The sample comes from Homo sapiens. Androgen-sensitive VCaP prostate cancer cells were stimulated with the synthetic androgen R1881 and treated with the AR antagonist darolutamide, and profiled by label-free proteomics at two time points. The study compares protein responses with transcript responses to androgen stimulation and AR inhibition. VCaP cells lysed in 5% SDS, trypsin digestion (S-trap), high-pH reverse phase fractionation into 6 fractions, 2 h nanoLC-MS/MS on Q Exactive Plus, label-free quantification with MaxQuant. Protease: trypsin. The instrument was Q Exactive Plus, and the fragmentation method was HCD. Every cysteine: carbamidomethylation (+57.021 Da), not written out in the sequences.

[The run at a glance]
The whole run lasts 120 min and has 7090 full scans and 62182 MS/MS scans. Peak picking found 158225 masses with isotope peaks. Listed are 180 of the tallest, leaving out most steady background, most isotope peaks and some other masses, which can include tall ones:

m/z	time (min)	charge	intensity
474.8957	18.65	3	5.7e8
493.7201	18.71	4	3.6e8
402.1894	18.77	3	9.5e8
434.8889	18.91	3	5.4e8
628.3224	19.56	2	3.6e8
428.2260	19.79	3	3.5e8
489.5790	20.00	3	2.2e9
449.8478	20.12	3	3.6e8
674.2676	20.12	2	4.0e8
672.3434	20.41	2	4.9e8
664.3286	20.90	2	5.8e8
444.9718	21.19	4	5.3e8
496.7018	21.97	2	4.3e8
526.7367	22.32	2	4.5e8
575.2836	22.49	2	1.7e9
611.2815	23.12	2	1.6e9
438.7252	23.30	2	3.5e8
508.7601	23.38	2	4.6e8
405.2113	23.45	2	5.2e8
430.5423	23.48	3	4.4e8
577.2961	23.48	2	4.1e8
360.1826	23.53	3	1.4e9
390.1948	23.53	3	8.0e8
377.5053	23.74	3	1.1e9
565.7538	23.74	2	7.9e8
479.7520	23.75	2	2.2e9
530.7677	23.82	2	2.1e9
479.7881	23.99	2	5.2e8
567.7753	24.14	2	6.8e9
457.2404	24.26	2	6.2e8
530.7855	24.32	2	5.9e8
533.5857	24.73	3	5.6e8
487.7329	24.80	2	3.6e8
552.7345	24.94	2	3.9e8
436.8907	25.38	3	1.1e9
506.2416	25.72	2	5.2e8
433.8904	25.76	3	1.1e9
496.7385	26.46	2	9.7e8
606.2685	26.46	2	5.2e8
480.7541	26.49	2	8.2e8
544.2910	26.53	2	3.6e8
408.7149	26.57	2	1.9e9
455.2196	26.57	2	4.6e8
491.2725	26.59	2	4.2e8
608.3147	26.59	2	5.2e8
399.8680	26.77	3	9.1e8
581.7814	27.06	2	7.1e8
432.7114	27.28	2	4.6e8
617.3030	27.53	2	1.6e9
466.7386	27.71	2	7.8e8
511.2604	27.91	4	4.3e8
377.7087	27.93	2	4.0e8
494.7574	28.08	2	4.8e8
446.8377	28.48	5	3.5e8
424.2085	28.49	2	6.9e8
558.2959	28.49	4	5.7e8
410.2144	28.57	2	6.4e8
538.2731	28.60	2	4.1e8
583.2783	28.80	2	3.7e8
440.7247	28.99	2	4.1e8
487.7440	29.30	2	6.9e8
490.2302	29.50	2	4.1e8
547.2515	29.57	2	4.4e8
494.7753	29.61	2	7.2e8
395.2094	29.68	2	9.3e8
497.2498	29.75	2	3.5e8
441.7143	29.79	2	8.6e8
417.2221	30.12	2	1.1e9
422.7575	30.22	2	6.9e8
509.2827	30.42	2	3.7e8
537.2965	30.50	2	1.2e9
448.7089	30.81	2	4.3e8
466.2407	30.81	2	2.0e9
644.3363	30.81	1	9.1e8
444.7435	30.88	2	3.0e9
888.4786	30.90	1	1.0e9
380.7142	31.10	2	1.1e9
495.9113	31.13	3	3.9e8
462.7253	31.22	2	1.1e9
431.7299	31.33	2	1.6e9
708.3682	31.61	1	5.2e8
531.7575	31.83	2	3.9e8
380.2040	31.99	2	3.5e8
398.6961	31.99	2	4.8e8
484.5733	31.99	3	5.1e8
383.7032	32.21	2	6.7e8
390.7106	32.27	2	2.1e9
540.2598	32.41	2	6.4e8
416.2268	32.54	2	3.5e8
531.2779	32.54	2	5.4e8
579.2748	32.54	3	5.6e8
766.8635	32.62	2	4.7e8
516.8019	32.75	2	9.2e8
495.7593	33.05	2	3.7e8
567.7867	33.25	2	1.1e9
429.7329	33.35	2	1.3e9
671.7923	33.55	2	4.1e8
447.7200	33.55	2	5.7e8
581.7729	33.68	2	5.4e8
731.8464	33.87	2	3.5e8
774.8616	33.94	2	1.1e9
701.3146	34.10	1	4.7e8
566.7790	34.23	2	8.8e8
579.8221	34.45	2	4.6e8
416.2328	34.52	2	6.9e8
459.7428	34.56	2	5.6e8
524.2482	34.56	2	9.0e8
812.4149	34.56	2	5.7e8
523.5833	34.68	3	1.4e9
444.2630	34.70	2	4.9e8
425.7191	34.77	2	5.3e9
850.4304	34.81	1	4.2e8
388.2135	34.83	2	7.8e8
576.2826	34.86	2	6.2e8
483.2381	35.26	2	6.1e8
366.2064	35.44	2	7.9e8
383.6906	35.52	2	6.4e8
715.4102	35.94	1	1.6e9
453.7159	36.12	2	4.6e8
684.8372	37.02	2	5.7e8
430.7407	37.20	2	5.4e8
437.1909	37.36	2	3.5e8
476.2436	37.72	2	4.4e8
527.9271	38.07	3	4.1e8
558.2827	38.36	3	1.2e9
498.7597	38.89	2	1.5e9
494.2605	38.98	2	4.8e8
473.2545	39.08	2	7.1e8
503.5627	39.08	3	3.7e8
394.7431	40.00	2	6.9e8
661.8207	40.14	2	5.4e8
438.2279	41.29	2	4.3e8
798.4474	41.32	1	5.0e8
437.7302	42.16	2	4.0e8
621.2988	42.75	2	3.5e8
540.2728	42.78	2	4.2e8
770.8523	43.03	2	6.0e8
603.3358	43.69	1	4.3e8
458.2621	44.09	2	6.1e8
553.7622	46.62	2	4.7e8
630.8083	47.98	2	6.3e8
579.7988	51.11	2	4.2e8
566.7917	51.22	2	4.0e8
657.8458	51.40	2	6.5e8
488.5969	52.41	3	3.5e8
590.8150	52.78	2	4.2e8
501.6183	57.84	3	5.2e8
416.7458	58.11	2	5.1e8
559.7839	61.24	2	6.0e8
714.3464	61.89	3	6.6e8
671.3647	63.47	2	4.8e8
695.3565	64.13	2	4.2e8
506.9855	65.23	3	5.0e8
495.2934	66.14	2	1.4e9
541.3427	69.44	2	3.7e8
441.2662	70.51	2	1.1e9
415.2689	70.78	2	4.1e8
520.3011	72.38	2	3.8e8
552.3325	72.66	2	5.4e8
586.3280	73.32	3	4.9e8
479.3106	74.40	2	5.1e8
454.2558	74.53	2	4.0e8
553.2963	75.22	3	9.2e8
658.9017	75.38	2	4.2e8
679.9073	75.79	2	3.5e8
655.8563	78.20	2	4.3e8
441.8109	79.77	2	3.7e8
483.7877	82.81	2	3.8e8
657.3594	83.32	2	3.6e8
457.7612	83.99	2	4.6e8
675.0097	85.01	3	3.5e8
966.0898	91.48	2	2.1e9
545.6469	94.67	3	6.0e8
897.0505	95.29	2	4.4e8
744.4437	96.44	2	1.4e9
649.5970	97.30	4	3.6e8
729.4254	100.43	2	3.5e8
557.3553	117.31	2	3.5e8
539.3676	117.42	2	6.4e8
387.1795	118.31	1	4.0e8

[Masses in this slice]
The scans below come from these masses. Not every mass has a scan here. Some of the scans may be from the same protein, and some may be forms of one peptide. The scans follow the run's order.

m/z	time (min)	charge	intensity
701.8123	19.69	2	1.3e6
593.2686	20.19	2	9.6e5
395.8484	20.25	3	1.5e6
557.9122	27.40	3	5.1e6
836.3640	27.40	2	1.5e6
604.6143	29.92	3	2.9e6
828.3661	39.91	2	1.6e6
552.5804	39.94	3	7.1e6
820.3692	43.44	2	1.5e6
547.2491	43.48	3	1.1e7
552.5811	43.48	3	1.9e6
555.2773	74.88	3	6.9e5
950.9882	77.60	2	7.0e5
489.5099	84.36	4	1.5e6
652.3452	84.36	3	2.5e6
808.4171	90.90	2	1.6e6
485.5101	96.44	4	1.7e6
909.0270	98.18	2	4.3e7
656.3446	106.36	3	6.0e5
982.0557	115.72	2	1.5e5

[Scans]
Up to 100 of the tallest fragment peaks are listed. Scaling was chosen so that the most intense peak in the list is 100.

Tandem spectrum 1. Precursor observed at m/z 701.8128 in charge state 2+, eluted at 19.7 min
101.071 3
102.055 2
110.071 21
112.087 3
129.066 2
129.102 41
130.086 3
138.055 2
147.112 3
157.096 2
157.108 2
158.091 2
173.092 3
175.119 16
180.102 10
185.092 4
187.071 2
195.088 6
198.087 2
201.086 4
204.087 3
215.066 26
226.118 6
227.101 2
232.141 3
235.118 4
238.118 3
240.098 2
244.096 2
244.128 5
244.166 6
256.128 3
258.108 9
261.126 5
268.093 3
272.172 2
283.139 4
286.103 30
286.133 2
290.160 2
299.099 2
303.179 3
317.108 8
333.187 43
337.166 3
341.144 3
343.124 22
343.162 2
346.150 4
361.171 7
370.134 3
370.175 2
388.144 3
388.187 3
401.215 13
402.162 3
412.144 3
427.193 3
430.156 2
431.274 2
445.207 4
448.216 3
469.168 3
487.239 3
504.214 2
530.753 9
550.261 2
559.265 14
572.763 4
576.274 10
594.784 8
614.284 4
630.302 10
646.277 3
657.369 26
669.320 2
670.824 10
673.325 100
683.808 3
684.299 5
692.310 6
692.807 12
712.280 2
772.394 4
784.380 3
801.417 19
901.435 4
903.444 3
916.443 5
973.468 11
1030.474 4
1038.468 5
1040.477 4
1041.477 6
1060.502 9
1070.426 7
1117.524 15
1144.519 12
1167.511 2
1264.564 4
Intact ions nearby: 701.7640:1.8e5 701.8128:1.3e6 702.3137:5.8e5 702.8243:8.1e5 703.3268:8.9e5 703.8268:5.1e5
Annotated peaks: 673.325 is y7+, 333.187 is y3+, 286.103 is b3+, 215.066 is b2+, 343.124 is b4+, 801.417 is y8+, 175.119 is y1+, 1117.524 is y12+, 559.265 is y12++, 401.215 is y8++, 692.807 is p-H2O++, 973.468 is y10+, 630.302 is y14++, 576.274 is y6+, 258.108 is a3+, 1060.502 is y11+, 530.753 is y11++, 317.108 is int. GSGD, 594.784 is y13++, 1070.426 is b12+, 226.118 is int. PGA, 244.128 is int. DK, 916.443 is y9+, 469.168 is b6-H2O+, 448.216 is y4+, 268.093 is b3-H2O+, 337.166 is y7++, 341.144 is int. PGAD, 232.141 is y2+, 112.087 is imm. R-NH3, 487.239 is y10++, 412.144 is b5-H2O+, 101.071 is int. AG-CO, 402.162 is a5+, 158.091 is y1-NH3+, 187.071 is a2+, 430.156 is b5+, 157.108 is y1-H2O+, 129.066 is int. AG, 550.261 is y12-H2O++
Possible identities:
#1 (fo)-DAAGSGDKPGADTGR: 85%

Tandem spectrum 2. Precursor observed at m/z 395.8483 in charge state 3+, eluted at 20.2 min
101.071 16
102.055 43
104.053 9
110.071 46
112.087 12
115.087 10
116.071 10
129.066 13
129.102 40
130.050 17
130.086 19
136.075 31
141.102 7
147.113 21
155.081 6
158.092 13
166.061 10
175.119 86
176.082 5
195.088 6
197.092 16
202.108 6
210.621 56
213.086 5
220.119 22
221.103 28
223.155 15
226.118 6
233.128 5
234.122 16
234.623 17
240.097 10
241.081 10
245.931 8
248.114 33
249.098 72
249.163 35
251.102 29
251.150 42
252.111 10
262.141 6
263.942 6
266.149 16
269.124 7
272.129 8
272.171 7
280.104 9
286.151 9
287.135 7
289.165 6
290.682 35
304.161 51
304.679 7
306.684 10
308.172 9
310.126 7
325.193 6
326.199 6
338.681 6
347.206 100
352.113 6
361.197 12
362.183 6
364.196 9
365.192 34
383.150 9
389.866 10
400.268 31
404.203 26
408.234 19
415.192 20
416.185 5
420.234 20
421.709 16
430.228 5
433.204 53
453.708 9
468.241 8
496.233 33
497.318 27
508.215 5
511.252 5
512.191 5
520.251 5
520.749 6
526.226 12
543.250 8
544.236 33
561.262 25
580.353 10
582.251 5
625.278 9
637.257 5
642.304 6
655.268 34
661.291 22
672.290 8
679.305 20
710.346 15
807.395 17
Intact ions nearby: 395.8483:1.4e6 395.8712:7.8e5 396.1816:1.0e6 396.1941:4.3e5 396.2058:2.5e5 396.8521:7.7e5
Annotated peaks: 175.119 is y1+, 433.204 is y3+, 304.161 is y2+, 110.071 is imm. H, 102.055 is imm. E, 251.150 is b2+, 365.192 is b4+, 496.233 is b5+, 544.236 is y4-NH3+, 561.262 is y4+, 415.192 is y3-H2O+, 101.071 is imm. Q, 223.155 is a2+, 158.092 is y1-NH3+, 112.087 is imm. R-NH3, 252.111 is int. HGG, 286.151 is y2-H2O+, 104.053 is imm. M, 383.150 is int. HGGM, 308.172 is b3+, 625.278 is b6+, 672.290 is y5-H2O+, 468.241 is a5+, 543.250 is y4-H2O+, 272.129 is y4-H2O++, 287.135 is y2-NH3+
Possible identities:
#1 LHGGMEQEER: 99%

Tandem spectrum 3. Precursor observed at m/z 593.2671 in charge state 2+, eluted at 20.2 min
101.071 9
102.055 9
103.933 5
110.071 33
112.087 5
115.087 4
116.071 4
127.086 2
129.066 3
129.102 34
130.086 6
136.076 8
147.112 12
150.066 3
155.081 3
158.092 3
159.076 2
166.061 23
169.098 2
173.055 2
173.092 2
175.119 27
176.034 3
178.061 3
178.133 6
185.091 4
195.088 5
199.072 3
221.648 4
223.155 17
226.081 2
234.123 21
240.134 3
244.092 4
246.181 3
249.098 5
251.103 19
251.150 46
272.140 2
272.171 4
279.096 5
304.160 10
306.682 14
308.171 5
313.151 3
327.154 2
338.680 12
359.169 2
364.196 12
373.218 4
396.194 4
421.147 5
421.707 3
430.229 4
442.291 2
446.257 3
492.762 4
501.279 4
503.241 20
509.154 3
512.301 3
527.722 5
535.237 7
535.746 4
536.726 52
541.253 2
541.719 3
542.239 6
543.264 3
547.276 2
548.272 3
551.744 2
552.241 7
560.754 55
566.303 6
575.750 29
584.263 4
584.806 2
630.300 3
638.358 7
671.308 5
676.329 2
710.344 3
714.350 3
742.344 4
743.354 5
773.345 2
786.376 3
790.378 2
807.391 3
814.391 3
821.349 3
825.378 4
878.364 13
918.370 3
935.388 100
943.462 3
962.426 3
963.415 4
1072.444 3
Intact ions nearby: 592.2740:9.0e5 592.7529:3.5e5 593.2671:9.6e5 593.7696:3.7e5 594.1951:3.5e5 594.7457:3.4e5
Same neutral mass as scan 2, in a different charge state and at about the same time. The peaks in common include that scan's b2+, b3+, y1+ and y2+.
Annotated peaks: 935.388 is y8+, 536.726 is y9++, 251.150 is b2+, 110.071 is imm. H, 175.119 is y1+, 223.155 is a2+, 878.364 is y7+, 304.160 is y2+, 102.055 is imm. E, 101.071 is imm. Q, 527.722 is y9-H2O++, 112.087 is imm. R-NH3, 308.171 is b3+, 584.263 is p-H2O++, 158.092 is y1-NH3+, 821.349 is y6+, 1072.444 is y9+
Possible identities:
#1 LHGGMEQEER: 90%

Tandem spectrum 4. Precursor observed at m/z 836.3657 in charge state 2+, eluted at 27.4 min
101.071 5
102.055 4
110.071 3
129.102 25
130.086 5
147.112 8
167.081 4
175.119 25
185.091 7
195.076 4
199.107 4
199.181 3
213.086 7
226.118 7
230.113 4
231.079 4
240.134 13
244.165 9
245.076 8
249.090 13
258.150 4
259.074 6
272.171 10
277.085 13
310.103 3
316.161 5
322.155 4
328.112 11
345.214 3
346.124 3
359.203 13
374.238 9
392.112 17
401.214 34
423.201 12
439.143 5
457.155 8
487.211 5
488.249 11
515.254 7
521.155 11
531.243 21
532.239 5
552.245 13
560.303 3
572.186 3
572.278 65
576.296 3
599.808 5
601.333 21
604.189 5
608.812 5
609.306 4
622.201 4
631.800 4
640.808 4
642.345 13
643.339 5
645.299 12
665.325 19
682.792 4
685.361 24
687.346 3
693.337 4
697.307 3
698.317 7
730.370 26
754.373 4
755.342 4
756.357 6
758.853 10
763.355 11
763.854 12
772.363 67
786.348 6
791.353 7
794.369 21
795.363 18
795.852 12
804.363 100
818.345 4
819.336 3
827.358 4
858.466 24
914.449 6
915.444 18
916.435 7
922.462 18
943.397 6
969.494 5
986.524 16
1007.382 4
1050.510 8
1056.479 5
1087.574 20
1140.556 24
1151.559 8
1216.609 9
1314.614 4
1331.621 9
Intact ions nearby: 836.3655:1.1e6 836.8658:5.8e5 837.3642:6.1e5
Annotated peaks: 804.363 is p-CH4SO++, 730.370 is y6-CH4SO+, 175.119 is y1+, 858.466 is y7-CH4SO+, 601.333 is y5-CH4SO+, 794.369 is y6+, 1087.574 is y9-CH4SO+, 665.325 is y5+, 922.462 is y7+, 392.112 is b3+, 986.524 is y8-CH4SO+, 277.085 is b2+, 552.245 is y4+, 249.090 is a2+, 359.203 is y3-CH4SO+, 423.201 is y3+, 521.155 is b4+, 328.112 is b3-CH4SO+, 488.249 is y4-CH4SO+, 1216.609 is y10-CH4SO+, 1151.559 is y9+, 457.155 is b4-CH4SO+, 1050.510 is y8+, 698.317 is y11++, 213.086 is b2-CH4SO+, 259.074 is b2-H2O+, 943.397 is b8-CH4SO+, 604.189 is b5-H2O+, 608.812 is y10-CH4SO++, 101.071 is imm. Q, 1056.479 is b9-CH4SO+, 640.808 is y10++, 827.358 is p-H2O++, 631.800 is y10-H2O++, 102.055 is imm. E, 322.155 is y2+, 622.201 is b5+, 1007.382 is b8+, 576.296 is y9++, 346.124 is int. DET
Possible identities:
#1 M(ox)EDETQKELETM(ox)R: 99%
Probable second peptide in the scan: KEASDPQPEEADGGLK, 2+, precursor 835.90. Ions: 147.112 is y1+, 374.238 is y4+, 531.243 is b5+, 560.303 is y6+, 915.444 is y9+, 1140.556 is y11+

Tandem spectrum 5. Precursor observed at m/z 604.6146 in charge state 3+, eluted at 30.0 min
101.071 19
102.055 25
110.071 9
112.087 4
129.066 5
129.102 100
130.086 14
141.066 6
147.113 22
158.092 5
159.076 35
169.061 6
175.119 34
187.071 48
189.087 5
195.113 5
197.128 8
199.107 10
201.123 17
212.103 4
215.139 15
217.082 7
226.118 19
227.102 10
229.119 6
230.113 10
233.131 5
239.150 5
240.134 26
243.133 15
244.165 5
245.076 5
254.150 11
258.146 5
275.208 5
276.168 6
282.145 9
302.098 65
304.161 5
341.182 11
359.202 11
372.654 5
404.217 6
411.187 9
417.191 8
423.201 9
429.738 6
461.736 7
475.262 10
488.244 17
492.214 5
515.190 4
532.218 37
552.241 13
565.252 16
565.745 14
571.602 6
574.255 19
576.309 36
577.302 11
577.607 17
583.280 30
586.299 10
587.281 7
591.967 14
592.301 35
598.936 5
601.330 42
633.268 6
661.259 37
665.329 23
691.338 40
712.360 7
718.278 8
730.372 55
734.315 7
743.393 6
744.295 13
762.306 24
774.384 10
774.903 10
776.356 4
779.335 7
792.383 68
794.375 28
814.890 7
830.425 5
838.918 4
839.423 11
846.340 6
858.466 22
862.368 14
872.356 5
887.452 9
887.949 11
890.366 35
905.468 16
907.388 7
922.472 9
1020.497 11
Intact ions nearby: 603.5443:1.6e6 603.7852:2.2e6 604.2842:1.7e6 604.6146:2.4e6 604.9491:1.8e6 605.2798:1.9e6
Against scan 4, this peptide measures about 140.11 Da heavier. Shared peaks include that scan's y1+, y3+, y4+, y5+, y6+ and y7+. Shifted by that mass: scan 4's b2+ to 417.191 (b3+ here), b3+ to 532.218 (b4+ here), b4+ to 661.259 (b5+ here), b5+ to 762.306 (b6+ here).
Annotated peaks: 730.372 is y6-CH4SO+, 601.330 is y5-CH4SO+, 661.259 is b5+, 532.218 is b4+, 890.366 is b7+, 175.119 is y1+, 583.280 is p-CH4SO+++, 794.375 is y6+, 102.055 is imm. E, 762.306 is b6+, 665.329 is y5+, 858.466 is y7-CH4SO+, 574.255 is b9++, 101.071 is imm. Q, 488.244 is y4-CH4SO+, 565.252 is b9-H2O++, 565.745 is b9-NH3++, 862.368 is a7+, 552.241 is y4+, 744.295 is b6-H2O+, 359.202 is y3-CH4SO+, 423.201 is y3+, 922.472 is y7+, 417.191 is b3+, 734.315 is a6+, 461.736 is y7++, 429.738 is y7-CH4SO++, 633.268 is a5+, 158.092 is y1-NH3+, 598.936 is p-NH3+++, 872.356 is b7-H2O+, 372.654 is b6-H2O++, 112.087 is imm. R-NH3, 776.356 is y6-H2O+, 212.103 is y3++, 515.190 is b4-NH3+
Possible identities:
#1 RMEDETQKELETM(ox)R: 99%

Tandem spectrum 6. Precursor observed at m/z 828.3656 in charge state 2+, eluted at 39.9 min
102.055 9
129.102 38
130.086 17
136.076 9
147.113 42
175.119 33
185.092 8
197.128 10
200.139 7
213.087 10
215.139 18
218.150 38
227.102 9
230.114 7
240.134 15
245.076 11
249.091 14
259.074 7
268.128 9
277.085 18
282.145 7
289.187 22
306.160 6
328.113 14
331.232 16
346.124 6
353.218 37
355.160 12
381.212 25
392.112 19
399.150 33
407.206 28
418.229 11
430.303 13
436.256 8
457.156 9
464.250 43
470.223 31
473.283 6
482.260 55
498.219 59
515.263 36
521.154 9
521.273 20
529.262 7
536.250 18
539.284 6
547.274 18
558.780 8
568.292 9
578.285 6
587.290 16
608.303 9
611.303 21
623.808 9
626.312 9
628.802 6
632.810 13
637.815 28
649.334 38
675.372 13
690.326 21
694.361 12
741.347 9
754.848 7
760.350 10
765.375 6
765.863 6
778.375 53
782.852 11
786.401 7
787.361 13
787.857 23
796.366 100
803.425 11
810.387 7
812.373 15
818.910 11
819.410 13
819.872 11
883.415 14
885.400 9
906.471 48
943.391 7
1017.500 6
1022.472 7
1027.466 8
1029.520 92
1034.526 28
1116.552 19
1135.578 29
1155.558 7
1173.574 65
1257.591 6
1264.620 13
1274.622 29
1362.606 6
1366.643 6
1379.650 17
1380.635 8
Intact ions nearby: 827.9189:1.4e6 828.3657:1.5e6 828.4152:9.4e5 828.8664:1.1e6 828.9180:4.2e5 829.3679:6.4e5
Compared with scan 4, the neutral mass is about 16.00 Da lighter. Recurring here: scan 4's b2+, b3+, b4+ and y1+. Shifted by that mass: scan 4's y2+ to 306.160, y3+ to 407.206, y4+ to 536.250, y5+ to 649.334, y6+ to 778.375.
Annotated peaks: 796.366 is p-CH4SO++, 778.375 is y6+, 906.471 is y7+, 649.334 is y5+, 175.119 is y1+, 1135.578 is y9+, 1034.526 is y8+, 407.206 is y3+, 690.326 is y11++, 392.112 is b3+, 536.250 is y4+, 277.085 is b2+, 1379.650 is y11+, 328.113 is b3-CH4SO+, 249.091 is a2+, 1264.620 is y10+, 632.810 is y10++, 213.087 is b2-CH4SO+, 102.055 is imm. E, 457.156 is b4-CH4SO+, 568.292 is y9++, 521.154 is b4+, 623.808 is y10-H2O++, 754.848 is y12++, 259.074 is b2-H2O+, 346.124 is int. DET, 1017.500 is y8-NH3+, 306.160 is y2+
Possible identities:
#1 M(ox)EDETQKELETMR: 99%

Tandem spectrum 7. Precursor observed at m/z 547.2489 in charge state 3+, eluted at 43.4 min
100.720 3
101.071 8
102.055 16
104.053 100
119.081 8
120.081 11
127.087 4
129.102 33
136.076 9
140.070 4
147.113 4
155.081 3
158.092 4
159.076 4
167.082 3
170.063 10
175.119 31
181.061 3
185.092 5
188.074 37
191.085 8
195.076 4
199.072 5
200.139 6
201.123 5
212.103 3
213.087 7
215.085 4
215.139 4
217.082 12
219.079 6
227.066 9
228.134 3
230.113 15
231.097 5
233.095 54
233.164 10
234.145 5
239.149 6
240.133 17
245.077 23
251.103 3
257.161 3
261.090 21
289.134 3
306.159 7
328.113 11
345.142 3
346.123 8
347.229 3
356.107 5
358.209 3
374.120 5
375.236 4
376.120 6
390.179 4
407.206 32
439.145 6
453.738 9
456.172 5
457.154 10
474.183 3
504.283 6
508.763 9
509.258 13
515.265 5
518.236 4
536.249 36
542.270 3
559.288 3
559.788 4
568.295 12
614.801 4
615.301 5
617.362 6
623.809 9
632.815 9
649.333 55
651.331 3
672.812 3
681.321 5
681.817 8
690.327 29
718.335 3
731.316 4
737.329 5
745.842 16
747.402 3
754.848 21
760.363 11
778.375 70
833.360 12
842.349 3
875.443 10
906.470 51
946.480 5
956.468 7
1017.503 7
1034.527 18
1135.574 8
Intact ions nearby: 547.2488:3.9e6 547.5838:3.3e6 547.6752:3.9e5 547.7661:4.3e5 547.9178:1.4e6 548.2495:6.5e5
Relative to scan 6, the neutral mass is about 15.99 Da lighter. Shared peaks include that scan's y6+, y7+, y8+, y9+, y9++, y10++, y11++ and y12++. Moved by the same mass: scan 6's b2+ to 261.090, b3+ to 376.120.
Annotated peaks: 104.053 is imm. M, 778.375 is y6+, 649.333 is y5+, 233.095 is a2+, 906.470 is y7+, 536.249 is y4+, 407.206 is y3+, 175.119 is y1+, 690.327 is y11++, 245.077 is int. ED, 754.848 is y12++, 261.090 is b2+, 1034.527 is y8+, 745.842 is y12-H2O++, 102.055 is imm. E, 230.113 is int. TQ, 509.258 is y8-NH3++, 217.082 is int. ED-CO, 568.295 is y9++, 328.113 is int. DET-H2O, 760.363 is y6-H2O+, 453.738 is y7++, 632.815 is y10++, 508.763 is y8-H2O++, 623.809 is y10-H2O++, 227.066 is int. ED-H2O, 1135.574 is y9+, 681.817 is y11-NH3++, 101.071 is imm. Q, 346.123 is int. DET, 213.087 is int. ET-H2O, 306.159 is y2+, 1017.503 is y8-NH3+, 376.120 is b3+, 356.107 is int. EDE-H2O, 681.321 is y11-H2O++, 231.097 is int. ET, 374.120 is int. EDE, 518.236 is y4-H2O+, 559.788 is y9-H2O++ 13C, 158.092 is y1-NH3+, 390.179 is y3-NH3+, 289.134 is y2-NH3+, 559.288 is y9-H2O++, 358.209 is int. TQK, 257.161 is int. QK, 212.103 is int. TQ-H2O, 474.183 is int. DETQ
Possible identities:
#1 MEDETQKELETMR: 99%
Probable second peptide in the scan: M(ox)AEELESLR, 2+, precursor 547.27. Ions: 219.079 is b2+, 375.236 is y3+, 617.362 is y5+, 875.443 is y7+, 946.480 is y8+

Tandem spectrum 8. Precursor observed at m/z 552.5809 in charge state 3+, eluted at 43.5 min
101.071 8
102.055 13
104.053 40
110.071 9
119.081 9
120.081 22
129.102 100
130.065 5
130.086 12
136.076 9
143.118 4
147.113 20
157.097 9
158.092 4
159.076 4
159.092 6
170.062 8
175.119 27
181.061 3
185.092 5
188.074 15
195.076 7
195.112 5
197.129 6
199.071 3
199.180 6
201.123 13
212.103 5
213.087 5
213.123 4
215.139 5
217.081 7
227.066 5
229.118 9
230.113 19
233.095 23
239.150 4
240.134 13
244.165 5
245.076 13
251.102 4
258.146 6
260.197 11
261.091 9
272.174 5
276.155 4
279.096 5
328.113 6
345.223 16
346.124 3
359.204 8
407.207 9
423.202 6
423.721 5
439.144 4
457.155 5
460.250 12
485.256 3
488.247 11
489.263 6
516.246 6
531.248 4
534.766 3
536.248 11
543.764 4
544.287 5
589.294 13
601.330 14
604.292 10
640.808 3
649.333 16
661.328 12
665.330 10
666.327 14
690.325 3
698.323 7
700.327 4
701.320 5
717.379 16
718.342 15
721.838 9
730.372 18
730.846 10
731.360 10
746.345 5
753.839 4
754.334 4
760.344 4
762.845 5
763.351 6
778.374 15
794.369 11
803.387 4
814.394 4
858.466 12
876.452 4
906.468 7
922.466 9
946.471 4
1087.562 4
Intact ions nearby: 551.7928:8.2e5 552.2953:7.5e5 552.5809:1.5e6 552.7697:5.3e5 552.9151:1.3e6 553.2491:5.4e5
Relative to scan 4, the neutral mass is about 16.00 Da lighter. The peaks in common include that scan's y1+, y3+, y5+, y6+, y7+, y10++ and y11++. Shifted by that mass: scan 4's b2+ to 261.091.
Annotated peaks: 104.053 is imm. M, 175.119 is y1+, 233.095 is a2+, 730.372 is y6-CH4SO+, 666.327 is y11-CH4SO++, 601.330 is y5-CH4SO+, 102.055 is imm. E, 858.466 is y7-CH4SO+, 794.369 is y6+, 488.247 is y4-CH4SO+, 730.846 is y12-CH4SO++, 665.330 is y5+, 922.466 is y7+, 261.091 is b2+, 101.071 is imm. Q, 359.204 is y3-CH4SO+, 698.323 is y11++, 423.202 is y3+, 763.351 is y12++ 13C, 212.103 is y3++, 762.845 is y12++, 531.248 is p-CH4SO+++, 158.092 is y1-NH3+, 754.334 is y12-NH3++, 753.839 is y12-H2O++, 640.808 is y10++
Possible identities:
#1 MEDETQKELETM(ox)R: 98%
Probable second peptide in the scan: GVTQIDNDLK, 2+, precursor 551.79. Ions: 147.113 is y1+, 157.097 is b2+, 258.146 is b3+, 260.197 is y2+, 489.263 is y4+, 604.292 is y5+, 717.379 is y6+

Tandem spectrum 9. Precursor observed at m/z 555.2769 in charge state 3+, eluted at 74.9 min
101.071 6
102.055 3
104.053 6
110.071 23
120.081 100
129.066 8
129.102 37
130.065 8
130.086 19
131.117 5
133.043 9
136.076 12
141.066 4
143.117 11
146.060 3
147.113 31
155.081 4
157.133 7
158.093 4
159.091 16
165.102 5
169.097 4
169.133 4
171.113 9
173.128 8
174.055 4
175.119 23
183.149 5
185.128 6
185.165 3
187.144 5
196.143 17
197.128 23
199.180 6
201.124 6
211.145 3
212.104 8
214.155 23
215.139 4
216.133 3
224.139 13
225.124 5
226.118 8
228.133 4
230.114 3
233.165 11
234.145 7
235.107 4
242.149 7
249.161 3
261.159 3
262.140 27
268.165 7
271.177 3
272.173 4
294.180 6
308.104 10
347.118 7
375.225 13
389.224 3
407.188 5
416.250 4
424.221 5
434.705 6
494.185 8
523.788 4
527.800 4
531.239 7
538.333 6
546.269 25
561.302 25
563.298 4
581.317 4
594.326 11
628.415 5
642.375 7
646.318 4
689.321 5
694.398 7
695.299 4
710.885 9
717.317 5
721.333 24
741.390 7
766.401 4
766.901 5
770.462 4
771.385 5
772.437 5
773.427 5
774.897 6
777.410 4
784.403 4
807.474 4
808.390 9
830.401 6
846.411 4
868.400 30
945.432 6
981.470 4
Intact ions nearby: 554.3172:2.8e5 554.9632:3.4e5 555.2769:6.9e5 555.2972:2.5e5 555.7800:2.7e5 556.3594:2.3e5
Annotated peaks: 120.081 is imm. F, 129.102 is y1-H2O+, 147.113 is y1+, 868.400 is y6+, 262.140 is y2+, 561.302 is y4+, 546.269 is y8-H2O++, 721.333 is y5+, 110.071 is imm. H, 130.086 is y1-NH3+, 159.091 is imm. W, 375.225 is y3+, 133.043 is imm. C(cam), 494.185 is int. FCW, 101.071 is imm. Q, 434.705 is y6++
Possible identities:
#1 NFHRQLFCWIDK: 65%
#2 NFHRQLFCWLDK: 35%
These differ only by I and L, which have the same mass.

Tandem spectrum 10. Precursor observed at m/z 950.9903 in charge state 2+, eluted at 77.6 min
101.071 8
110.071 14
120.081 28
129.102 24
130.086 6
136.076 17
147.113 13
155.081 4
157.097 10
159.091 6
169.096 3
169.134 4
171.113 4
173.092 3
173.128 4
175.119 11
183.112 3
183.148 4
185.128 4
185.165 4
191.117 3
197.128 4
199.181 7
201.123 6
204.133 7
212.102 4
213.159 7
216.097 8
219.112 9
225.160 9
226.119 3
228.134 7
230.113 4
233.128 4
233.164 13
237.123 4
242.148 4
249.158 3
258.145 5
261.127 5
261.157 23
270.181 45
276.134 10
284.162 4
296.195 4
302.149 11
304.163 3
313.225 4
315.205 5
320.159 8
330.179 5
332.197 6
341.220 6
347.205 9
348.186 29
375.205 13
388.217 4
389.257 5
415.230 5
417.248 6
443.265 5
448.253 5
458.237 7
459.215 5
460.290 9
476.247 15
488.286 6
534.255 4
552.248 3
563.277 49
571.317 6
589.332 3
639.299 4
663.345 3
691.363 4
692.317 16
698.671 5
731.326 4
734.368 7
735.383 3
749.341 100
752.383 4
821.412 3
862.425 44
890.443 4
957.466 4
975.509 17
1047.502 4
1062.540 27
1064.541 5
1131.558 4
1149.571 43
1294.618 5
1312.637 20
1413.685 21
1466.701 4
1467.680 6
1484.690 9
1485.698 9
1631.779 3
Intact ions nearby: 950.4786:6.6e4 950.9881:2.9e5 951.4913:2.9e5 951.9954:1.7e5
Annotated peaks: 749.341 is y8+, 563.277 is y6+, 270.181 is b3+, 862.425 is y9+, 1149.571 is y12+, 348.186 is y4+, 120.081 is imm. F, 1062.540 is y11+, 129.102 is a2+, 261.157 is y3+, 1413.685 is y14+, 1312.637 is y13+, 136.076 is imm. Y, 975.509 is y10+, 692.317 is y7+, 476.247 is y5+, 147.113 is y1+, 302.149 is int. FAT-H2O, 157.097 is b2+, 460.290 is a5+, 219.112 is int. FA, 320.159 is int. FAT, 216.097 is int. SQ, 101.071 is imm. Q, 204.133 is y2+, 458.237 is y5-H2O+, 213.159 is int. VI, 130.086 is y1-NH3+, 488.286 is b5+, 201.123 is int. SL, 1467.680 is y15-NH3+, 417.248 is b4+, 332.197 is int. IFA, 571.317 is b6-H2O+, 389.257 is a4+, 330.179 is y4-H2O+, 1294.618 is y13-H2O+, 459.215 is y5-NH3+, 1131.558 is y12-H2O+, 155.081 is int. AT-H2O, 185.165 is int. VI-CO, 731.326 is y8-H2O+, 173.128 is int. SL-CO, 1466.701 is y15-H2O+, 171.113 is int. IG, 191.117 is int. FA-CO, 173.092 is int. AT, 589.332 is b6+, 821.412 is b8-H2O+, 183.112 is int. SL-H2O, 1631.779 is y16+
Possible identities:
#1 GVIFATYSSLIGESQSGGK: 99%

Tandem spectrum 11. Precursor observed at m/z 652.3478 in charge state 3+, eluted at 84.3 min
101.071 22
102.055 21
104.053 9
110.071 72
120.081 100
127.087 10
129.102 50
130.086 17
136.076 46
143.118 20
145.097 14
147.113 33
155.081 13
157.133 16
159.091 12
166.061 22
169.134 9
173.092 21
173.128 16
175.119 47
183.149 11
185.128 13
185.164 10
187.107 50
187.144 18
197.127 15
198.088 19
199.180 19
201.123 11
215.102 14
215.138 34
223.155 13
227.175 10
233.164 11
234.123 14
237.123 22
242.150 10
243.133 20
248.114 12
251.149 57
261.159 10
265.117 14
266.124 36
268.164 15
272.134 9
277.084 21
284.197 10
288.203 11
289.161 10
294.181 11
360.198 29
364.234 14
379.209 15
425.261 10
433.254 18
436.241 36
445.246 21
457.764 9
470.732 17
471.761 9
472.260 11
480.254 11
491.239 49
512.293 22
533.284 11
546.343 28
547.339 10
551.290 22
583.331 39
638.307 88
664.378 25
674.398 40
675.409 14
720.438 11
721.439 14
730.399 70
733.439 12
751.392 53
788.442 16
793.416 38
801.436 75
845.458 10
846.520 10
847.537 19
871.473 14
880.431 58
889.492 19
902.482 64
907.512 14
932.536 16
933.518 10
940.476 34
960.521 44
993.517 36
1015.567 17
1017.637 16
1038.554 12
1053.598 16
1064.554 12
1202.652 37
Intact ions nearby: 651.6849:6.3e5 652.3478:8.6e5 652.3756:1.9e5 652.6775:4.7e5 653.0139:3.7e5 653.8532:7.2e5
Annotated peaks: 120.081 is imm. F, 801.436 is y7+, 110.071 is imm. H, 730.399 is y6+, 902.482 is y8+, 175.119 is y1+, 583.331 is y5+, 793.416 is b8+, 266.124 is b3+, 664.378 is b7+, 101.071 is a2+, 512.293 is y4+, 551.290 is b6+, 102.055 is imm. E, 1015.567 is y9+, 470.732 is b9++, 379.209 is b4+, 248.114 is b3-H2O+, 533.284 is b6-H2O+, 480.254 is b5+, 288.203 is y2+, 425.261 is y3+, 845.458 is y15++, 104.053 is imm. M
Possible identities:
#1 GAHLTALEM(ox)LTAFASHIR: 99%

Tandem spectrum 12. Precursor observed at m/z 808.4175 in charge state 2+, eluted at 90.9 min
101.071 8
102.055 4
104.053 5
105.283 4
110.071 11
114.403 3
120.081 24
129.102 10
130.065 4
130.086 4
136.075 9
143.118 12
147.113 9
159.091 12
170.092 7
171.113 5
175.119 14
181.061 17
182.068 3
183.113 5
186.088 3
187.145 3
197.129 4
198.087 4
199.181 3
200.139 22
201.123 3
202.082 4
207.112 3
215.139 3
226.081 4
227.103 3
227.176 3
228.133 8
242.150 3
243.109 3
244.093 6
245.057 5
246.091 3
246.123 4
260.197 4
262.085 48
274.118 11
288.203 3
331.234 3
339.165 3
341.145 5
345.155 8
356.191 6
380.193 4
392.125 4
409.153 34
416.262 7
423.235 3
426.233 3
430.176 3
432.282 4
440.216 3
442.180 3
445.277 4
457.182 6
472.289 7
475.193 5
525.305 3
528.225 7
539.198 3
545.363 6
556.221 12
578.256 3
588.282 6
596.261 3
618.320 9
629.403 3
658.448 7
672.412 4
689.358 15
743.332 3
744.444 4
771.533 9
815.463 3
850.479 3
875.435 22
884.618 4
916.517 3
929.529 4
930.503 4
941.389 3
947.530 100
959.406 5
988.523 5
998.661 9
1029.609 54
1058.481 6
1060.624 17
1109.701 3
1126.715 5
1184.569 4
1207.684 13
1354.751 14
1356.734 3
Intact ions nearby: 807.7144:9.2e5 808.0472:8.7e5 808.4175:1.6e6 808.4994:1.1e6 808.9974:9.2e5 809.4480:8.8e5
Annotated peaks: 947.530 is y9+, 262.085 is b2+, 409.153 is b3+, 120.081 is imm. F, 1060.624 is y10+, 1354.751 is y12+, 175.119 is y1+, 1207.684 is y11+, 556.221 is b4+, 345.155 is b3-CH4SO+, 528.225 is a4+, 104.053 is imm. M, 245.057 is b2-NH3+, 392.125 is b3-NH3+, 930.503 is y9-NH3+, 929.529 is y9-H2O+, 198.087 is b2-CH4SO+, 850.479 is y8+, 426.233 is int. PSGLA, 442.180 is int. M(ox)FF, 242.150 is int. GLA, 525.305 is int. PSGLAV, 423.235 is y3+, 539.198 is b4-NH3+
Possible identities:
#1 NM(ox)FFIPSGLAVFTR: 99%
Probable second peptide in the scan: ELHSEFSEVMNEIWASDQIR, 3+, precursor 807.38. Ions: 288.203 is y2+, 380.193 is b3+, 416.262 is y3+, 618.320 is y5+, 689.358 is y6+, 743.332 is b6+, 875.435 is y7+, 959.406 is b8+, 988.523 is y8+, 1058.481 is b9+

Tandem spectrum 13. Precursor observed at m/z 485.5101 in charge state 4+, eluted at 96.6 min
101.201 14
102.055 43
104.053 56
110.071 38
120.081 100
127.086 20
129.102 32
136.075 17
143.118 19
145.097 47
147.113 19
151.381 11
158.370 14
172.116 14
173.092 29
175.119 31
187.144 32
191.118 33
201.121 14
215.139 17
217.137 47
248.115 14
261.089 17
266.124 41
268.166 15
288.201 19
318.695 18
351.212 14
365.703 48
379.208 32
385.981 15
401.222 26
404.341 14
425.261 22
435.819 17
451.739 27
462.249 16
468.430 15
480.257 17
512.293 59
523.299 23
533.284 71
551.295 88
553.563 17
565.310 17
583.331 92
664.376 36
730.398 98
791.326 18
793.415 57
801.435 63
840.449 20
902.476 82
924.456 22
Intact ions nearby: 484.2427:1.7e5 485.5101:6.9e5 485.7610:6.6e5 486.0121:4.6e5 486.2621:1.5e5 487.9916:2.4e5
Relative to scan 11, the neutral mass is about 16.01 Da lighter. The peaks in common include that scan's y1+, y2+, y3+, y4+, y5+, y6+, y7+ and y8+.
Annotated peaks: 120.081 is imm. F, 730.398 is y6+, 583.331 is y5+, 551.295 is b6+, 902.476 is y8+, 533.284 is b6-H2O+, 801.435 is y7+, 512.293 is y4+, 793.415 is b8+, 104.053 is imm. M, 365.703 is y6++, 145.097 is int. TA-CO, 102.055 is imm. E, 266.124 is b3+, 110.071 is imm. H, 664.376 is b7+, 187.144 is int. LT-CO, 379.208 is b4+, 175.119 is y1+, 173.092 is int. TA, 401.222 is y7++, 523.299 is a6+, 924.456 is b9+, 425.261 is y3+, 288.201 is y2+, 215.139 is int. LT, 480.257 is b5+, 261.089 is int. EM, 462.249 is b5-H2O+, 351.212 is a4+, 248.115 is b3-H2O+
Possible identities:
#1 GAHLTALEMLTAFASHIR: 99%

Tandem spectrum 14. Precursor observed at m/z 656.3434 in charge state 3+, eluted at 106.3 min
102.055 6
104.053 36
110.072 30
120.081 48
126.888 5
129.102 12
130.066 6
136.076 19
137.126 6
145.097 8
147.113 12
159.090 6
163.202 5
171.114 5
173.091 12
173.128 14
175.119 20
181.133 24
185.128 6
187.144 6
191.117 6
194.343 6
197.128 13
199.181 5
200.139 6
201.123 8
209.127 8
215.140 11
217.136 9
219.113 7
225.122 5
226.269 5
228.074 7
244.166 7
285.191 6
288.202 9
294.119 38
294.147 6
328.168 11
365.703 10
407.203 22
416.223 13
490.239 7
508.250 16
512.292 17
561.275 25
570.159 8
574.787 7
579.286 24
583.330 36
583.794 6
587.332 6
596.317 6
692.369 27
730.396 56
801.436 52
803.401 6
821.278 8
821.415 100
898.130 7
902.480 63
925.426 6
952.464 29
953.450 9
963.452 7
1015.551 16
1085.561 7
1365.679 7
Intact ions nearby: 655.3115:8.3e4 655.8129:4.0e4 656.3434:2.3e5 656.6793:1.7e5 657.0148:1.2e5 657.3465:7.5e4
Against scan 13, this peptide measures about 28.00 Da heavier. Recurring here: that scan's y1+, y2+, y4+, y5+, y6+, y6++, y7+ and y8+. Moved by the same mass: that scan's b3+ to 294.119, b4+ to 407.203, b5+ to 508.250, b6+ to 579.286, b7+ to 692.369.
Annotated peaks: 821.415 is b8+, 902.480 is y8+, 730.396 is y6+, 801.436 is y7+, 120.081 is imm. F, 294.119 is b3+, 104.053 is imm. M, 583.330 is y5+, 110.072 is imm. H, 952.464 is b9+, 692.369 is b7+, 561.275 is b6-H2O+, 579.286 is b6+, 407.203 is b4+, 175.119 is y1+, 512.292 is y4+, 508.250 is b5+, 197.128 is int. LT-H2O, 173.091 is int. TA, 215.140 is int. LT, 365.703 is y6++, 288.202 is y2+, 145.097 is int. TA-CO, 574.787 is b11-H2O++, 490.239 is b5-H2O+, 219.113 is int. AF, 187.144 is int. LT-CO, 583.794 is b11++, 803.401 is b8-H2O+, 102.055 is imm. E, 191.117 is int. AF-CO, 185.128 is int. AL
Possible identities:
#1 (fo)-GAHLTALEMLTAFASHIR: 85%

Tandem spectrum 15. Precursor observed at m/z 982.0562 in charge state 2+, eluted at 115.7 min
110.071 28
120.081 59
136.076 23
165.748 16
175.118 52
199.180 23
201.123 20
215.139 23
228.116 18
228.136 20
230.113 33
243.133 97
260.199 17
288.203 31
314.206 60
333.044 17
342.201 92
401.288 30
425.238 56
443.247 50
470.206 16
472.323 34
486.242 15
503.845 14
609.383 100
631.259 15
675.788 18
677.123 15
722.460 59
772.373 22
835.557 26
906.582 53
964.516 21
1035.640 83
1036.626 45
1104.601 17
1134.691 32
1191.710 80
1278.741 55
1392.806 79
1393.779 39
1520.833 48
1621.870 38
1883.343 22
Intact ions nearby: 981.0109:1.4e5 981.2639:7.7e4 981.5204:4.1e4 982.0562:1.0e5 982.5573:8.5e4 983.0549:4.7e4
Annotated peaks: 609.383 is y5+, 243.133 is b2+, 342.201 is b3+, 1035.640 is y9+, 1191.710 is y11+, 1392.806 is y13+, 314.206 is a3+, 722.460 is y6+, 425.238 is b4-H2O+, 1278.741 is y12+, 906.582 is y8+, 175.118 is y1+, 443.247 is b4+, 1520.833 is y14+, 1621.870 is y15+, 472.323 is y4+, 230.113 is int. TQ, 1134.691 is y10+, 288.203 is y2+, 401.288 is y3+, 110.071 is imm. H, 835.557 is y7+, 215.139 is a2+, 772.373 is b7+, 201.123 is int. VT
Possible identities:
#1 (fo)-TLVTQNSGVEALIHAILR: 90%

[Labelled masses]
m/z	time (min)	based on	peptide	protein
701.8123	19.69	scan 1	(fo)-DAAGSGDKPGADTGR	MRPL53
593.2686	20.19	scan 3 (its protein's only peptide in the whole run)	LHGGMEQEER	DDX31 (rests on one peptide)
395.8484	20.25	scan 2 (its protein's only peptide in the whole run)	LHGGMEQEER	DDX31 (rests on one peptide)
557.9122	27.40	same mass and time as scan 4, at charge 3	M(ox)EDETQKELETM(ox)R	PITPNB
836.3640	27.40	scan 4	M(ox)EDETQKELETM(ox)R	PITPNB
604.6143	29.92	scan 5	RMEDETQKELETM(ox)R	PITPNB
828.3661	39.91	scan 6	M(ox)EDETQKELETMR	PITPNB
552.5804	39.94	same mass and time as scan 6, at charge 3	M(ox)EDETQKELETMR	PITPNB
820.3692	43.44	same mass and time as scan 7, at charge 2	MEDETQKELETMR	PITPNB
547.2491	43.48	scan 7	MEDETQKELETMR	PITPNB
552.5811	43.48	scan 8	MEDETQKELETM(ox)R	PITPNB
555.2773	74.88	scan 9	NFHRQLFCWIDK (I or L uncertain)	PITPNB (or a close relative)
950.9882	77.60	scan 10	GVIFATYSSLIGESQSGGK	SBNO1
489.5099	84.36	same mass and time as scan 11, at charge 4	GAHLTALEM(ox)LTAFASHIR	MRPL53
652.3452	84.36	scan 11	GAHLTALEM(ox)LTAFASHIR	MRPL53
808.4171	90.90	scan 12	NM(ox)FFIPSGLAVFTR	FAM120B
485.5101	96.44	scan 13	GAHLTALEMLTAFASHIR	MRPL53
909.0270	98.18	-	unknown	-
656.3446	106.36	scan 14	(fo)-GAHLTALEMLTAFASHIR	MRPL53
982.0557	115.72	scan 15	(fo)-TLVTQNSGVEALIHAILR	JUP

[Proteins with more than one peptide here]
- Scans 1, 11, 13 and 14: 2 peptides of Large ribosomal subunit protein mL53 (MRPL53, Q96EL3). These scans cover residues 78-95 and 98-112 of its 112 residues.
- Scans 4, 5, 6, 7, 8 and 9: 3 peptides of Phosphatidylinositol transfer protein beta isoform (PITPNB, P48739). These scans cover residues 223-234 and 245-258 of its 271 residues. 1 of the peptides could also come from a close relative.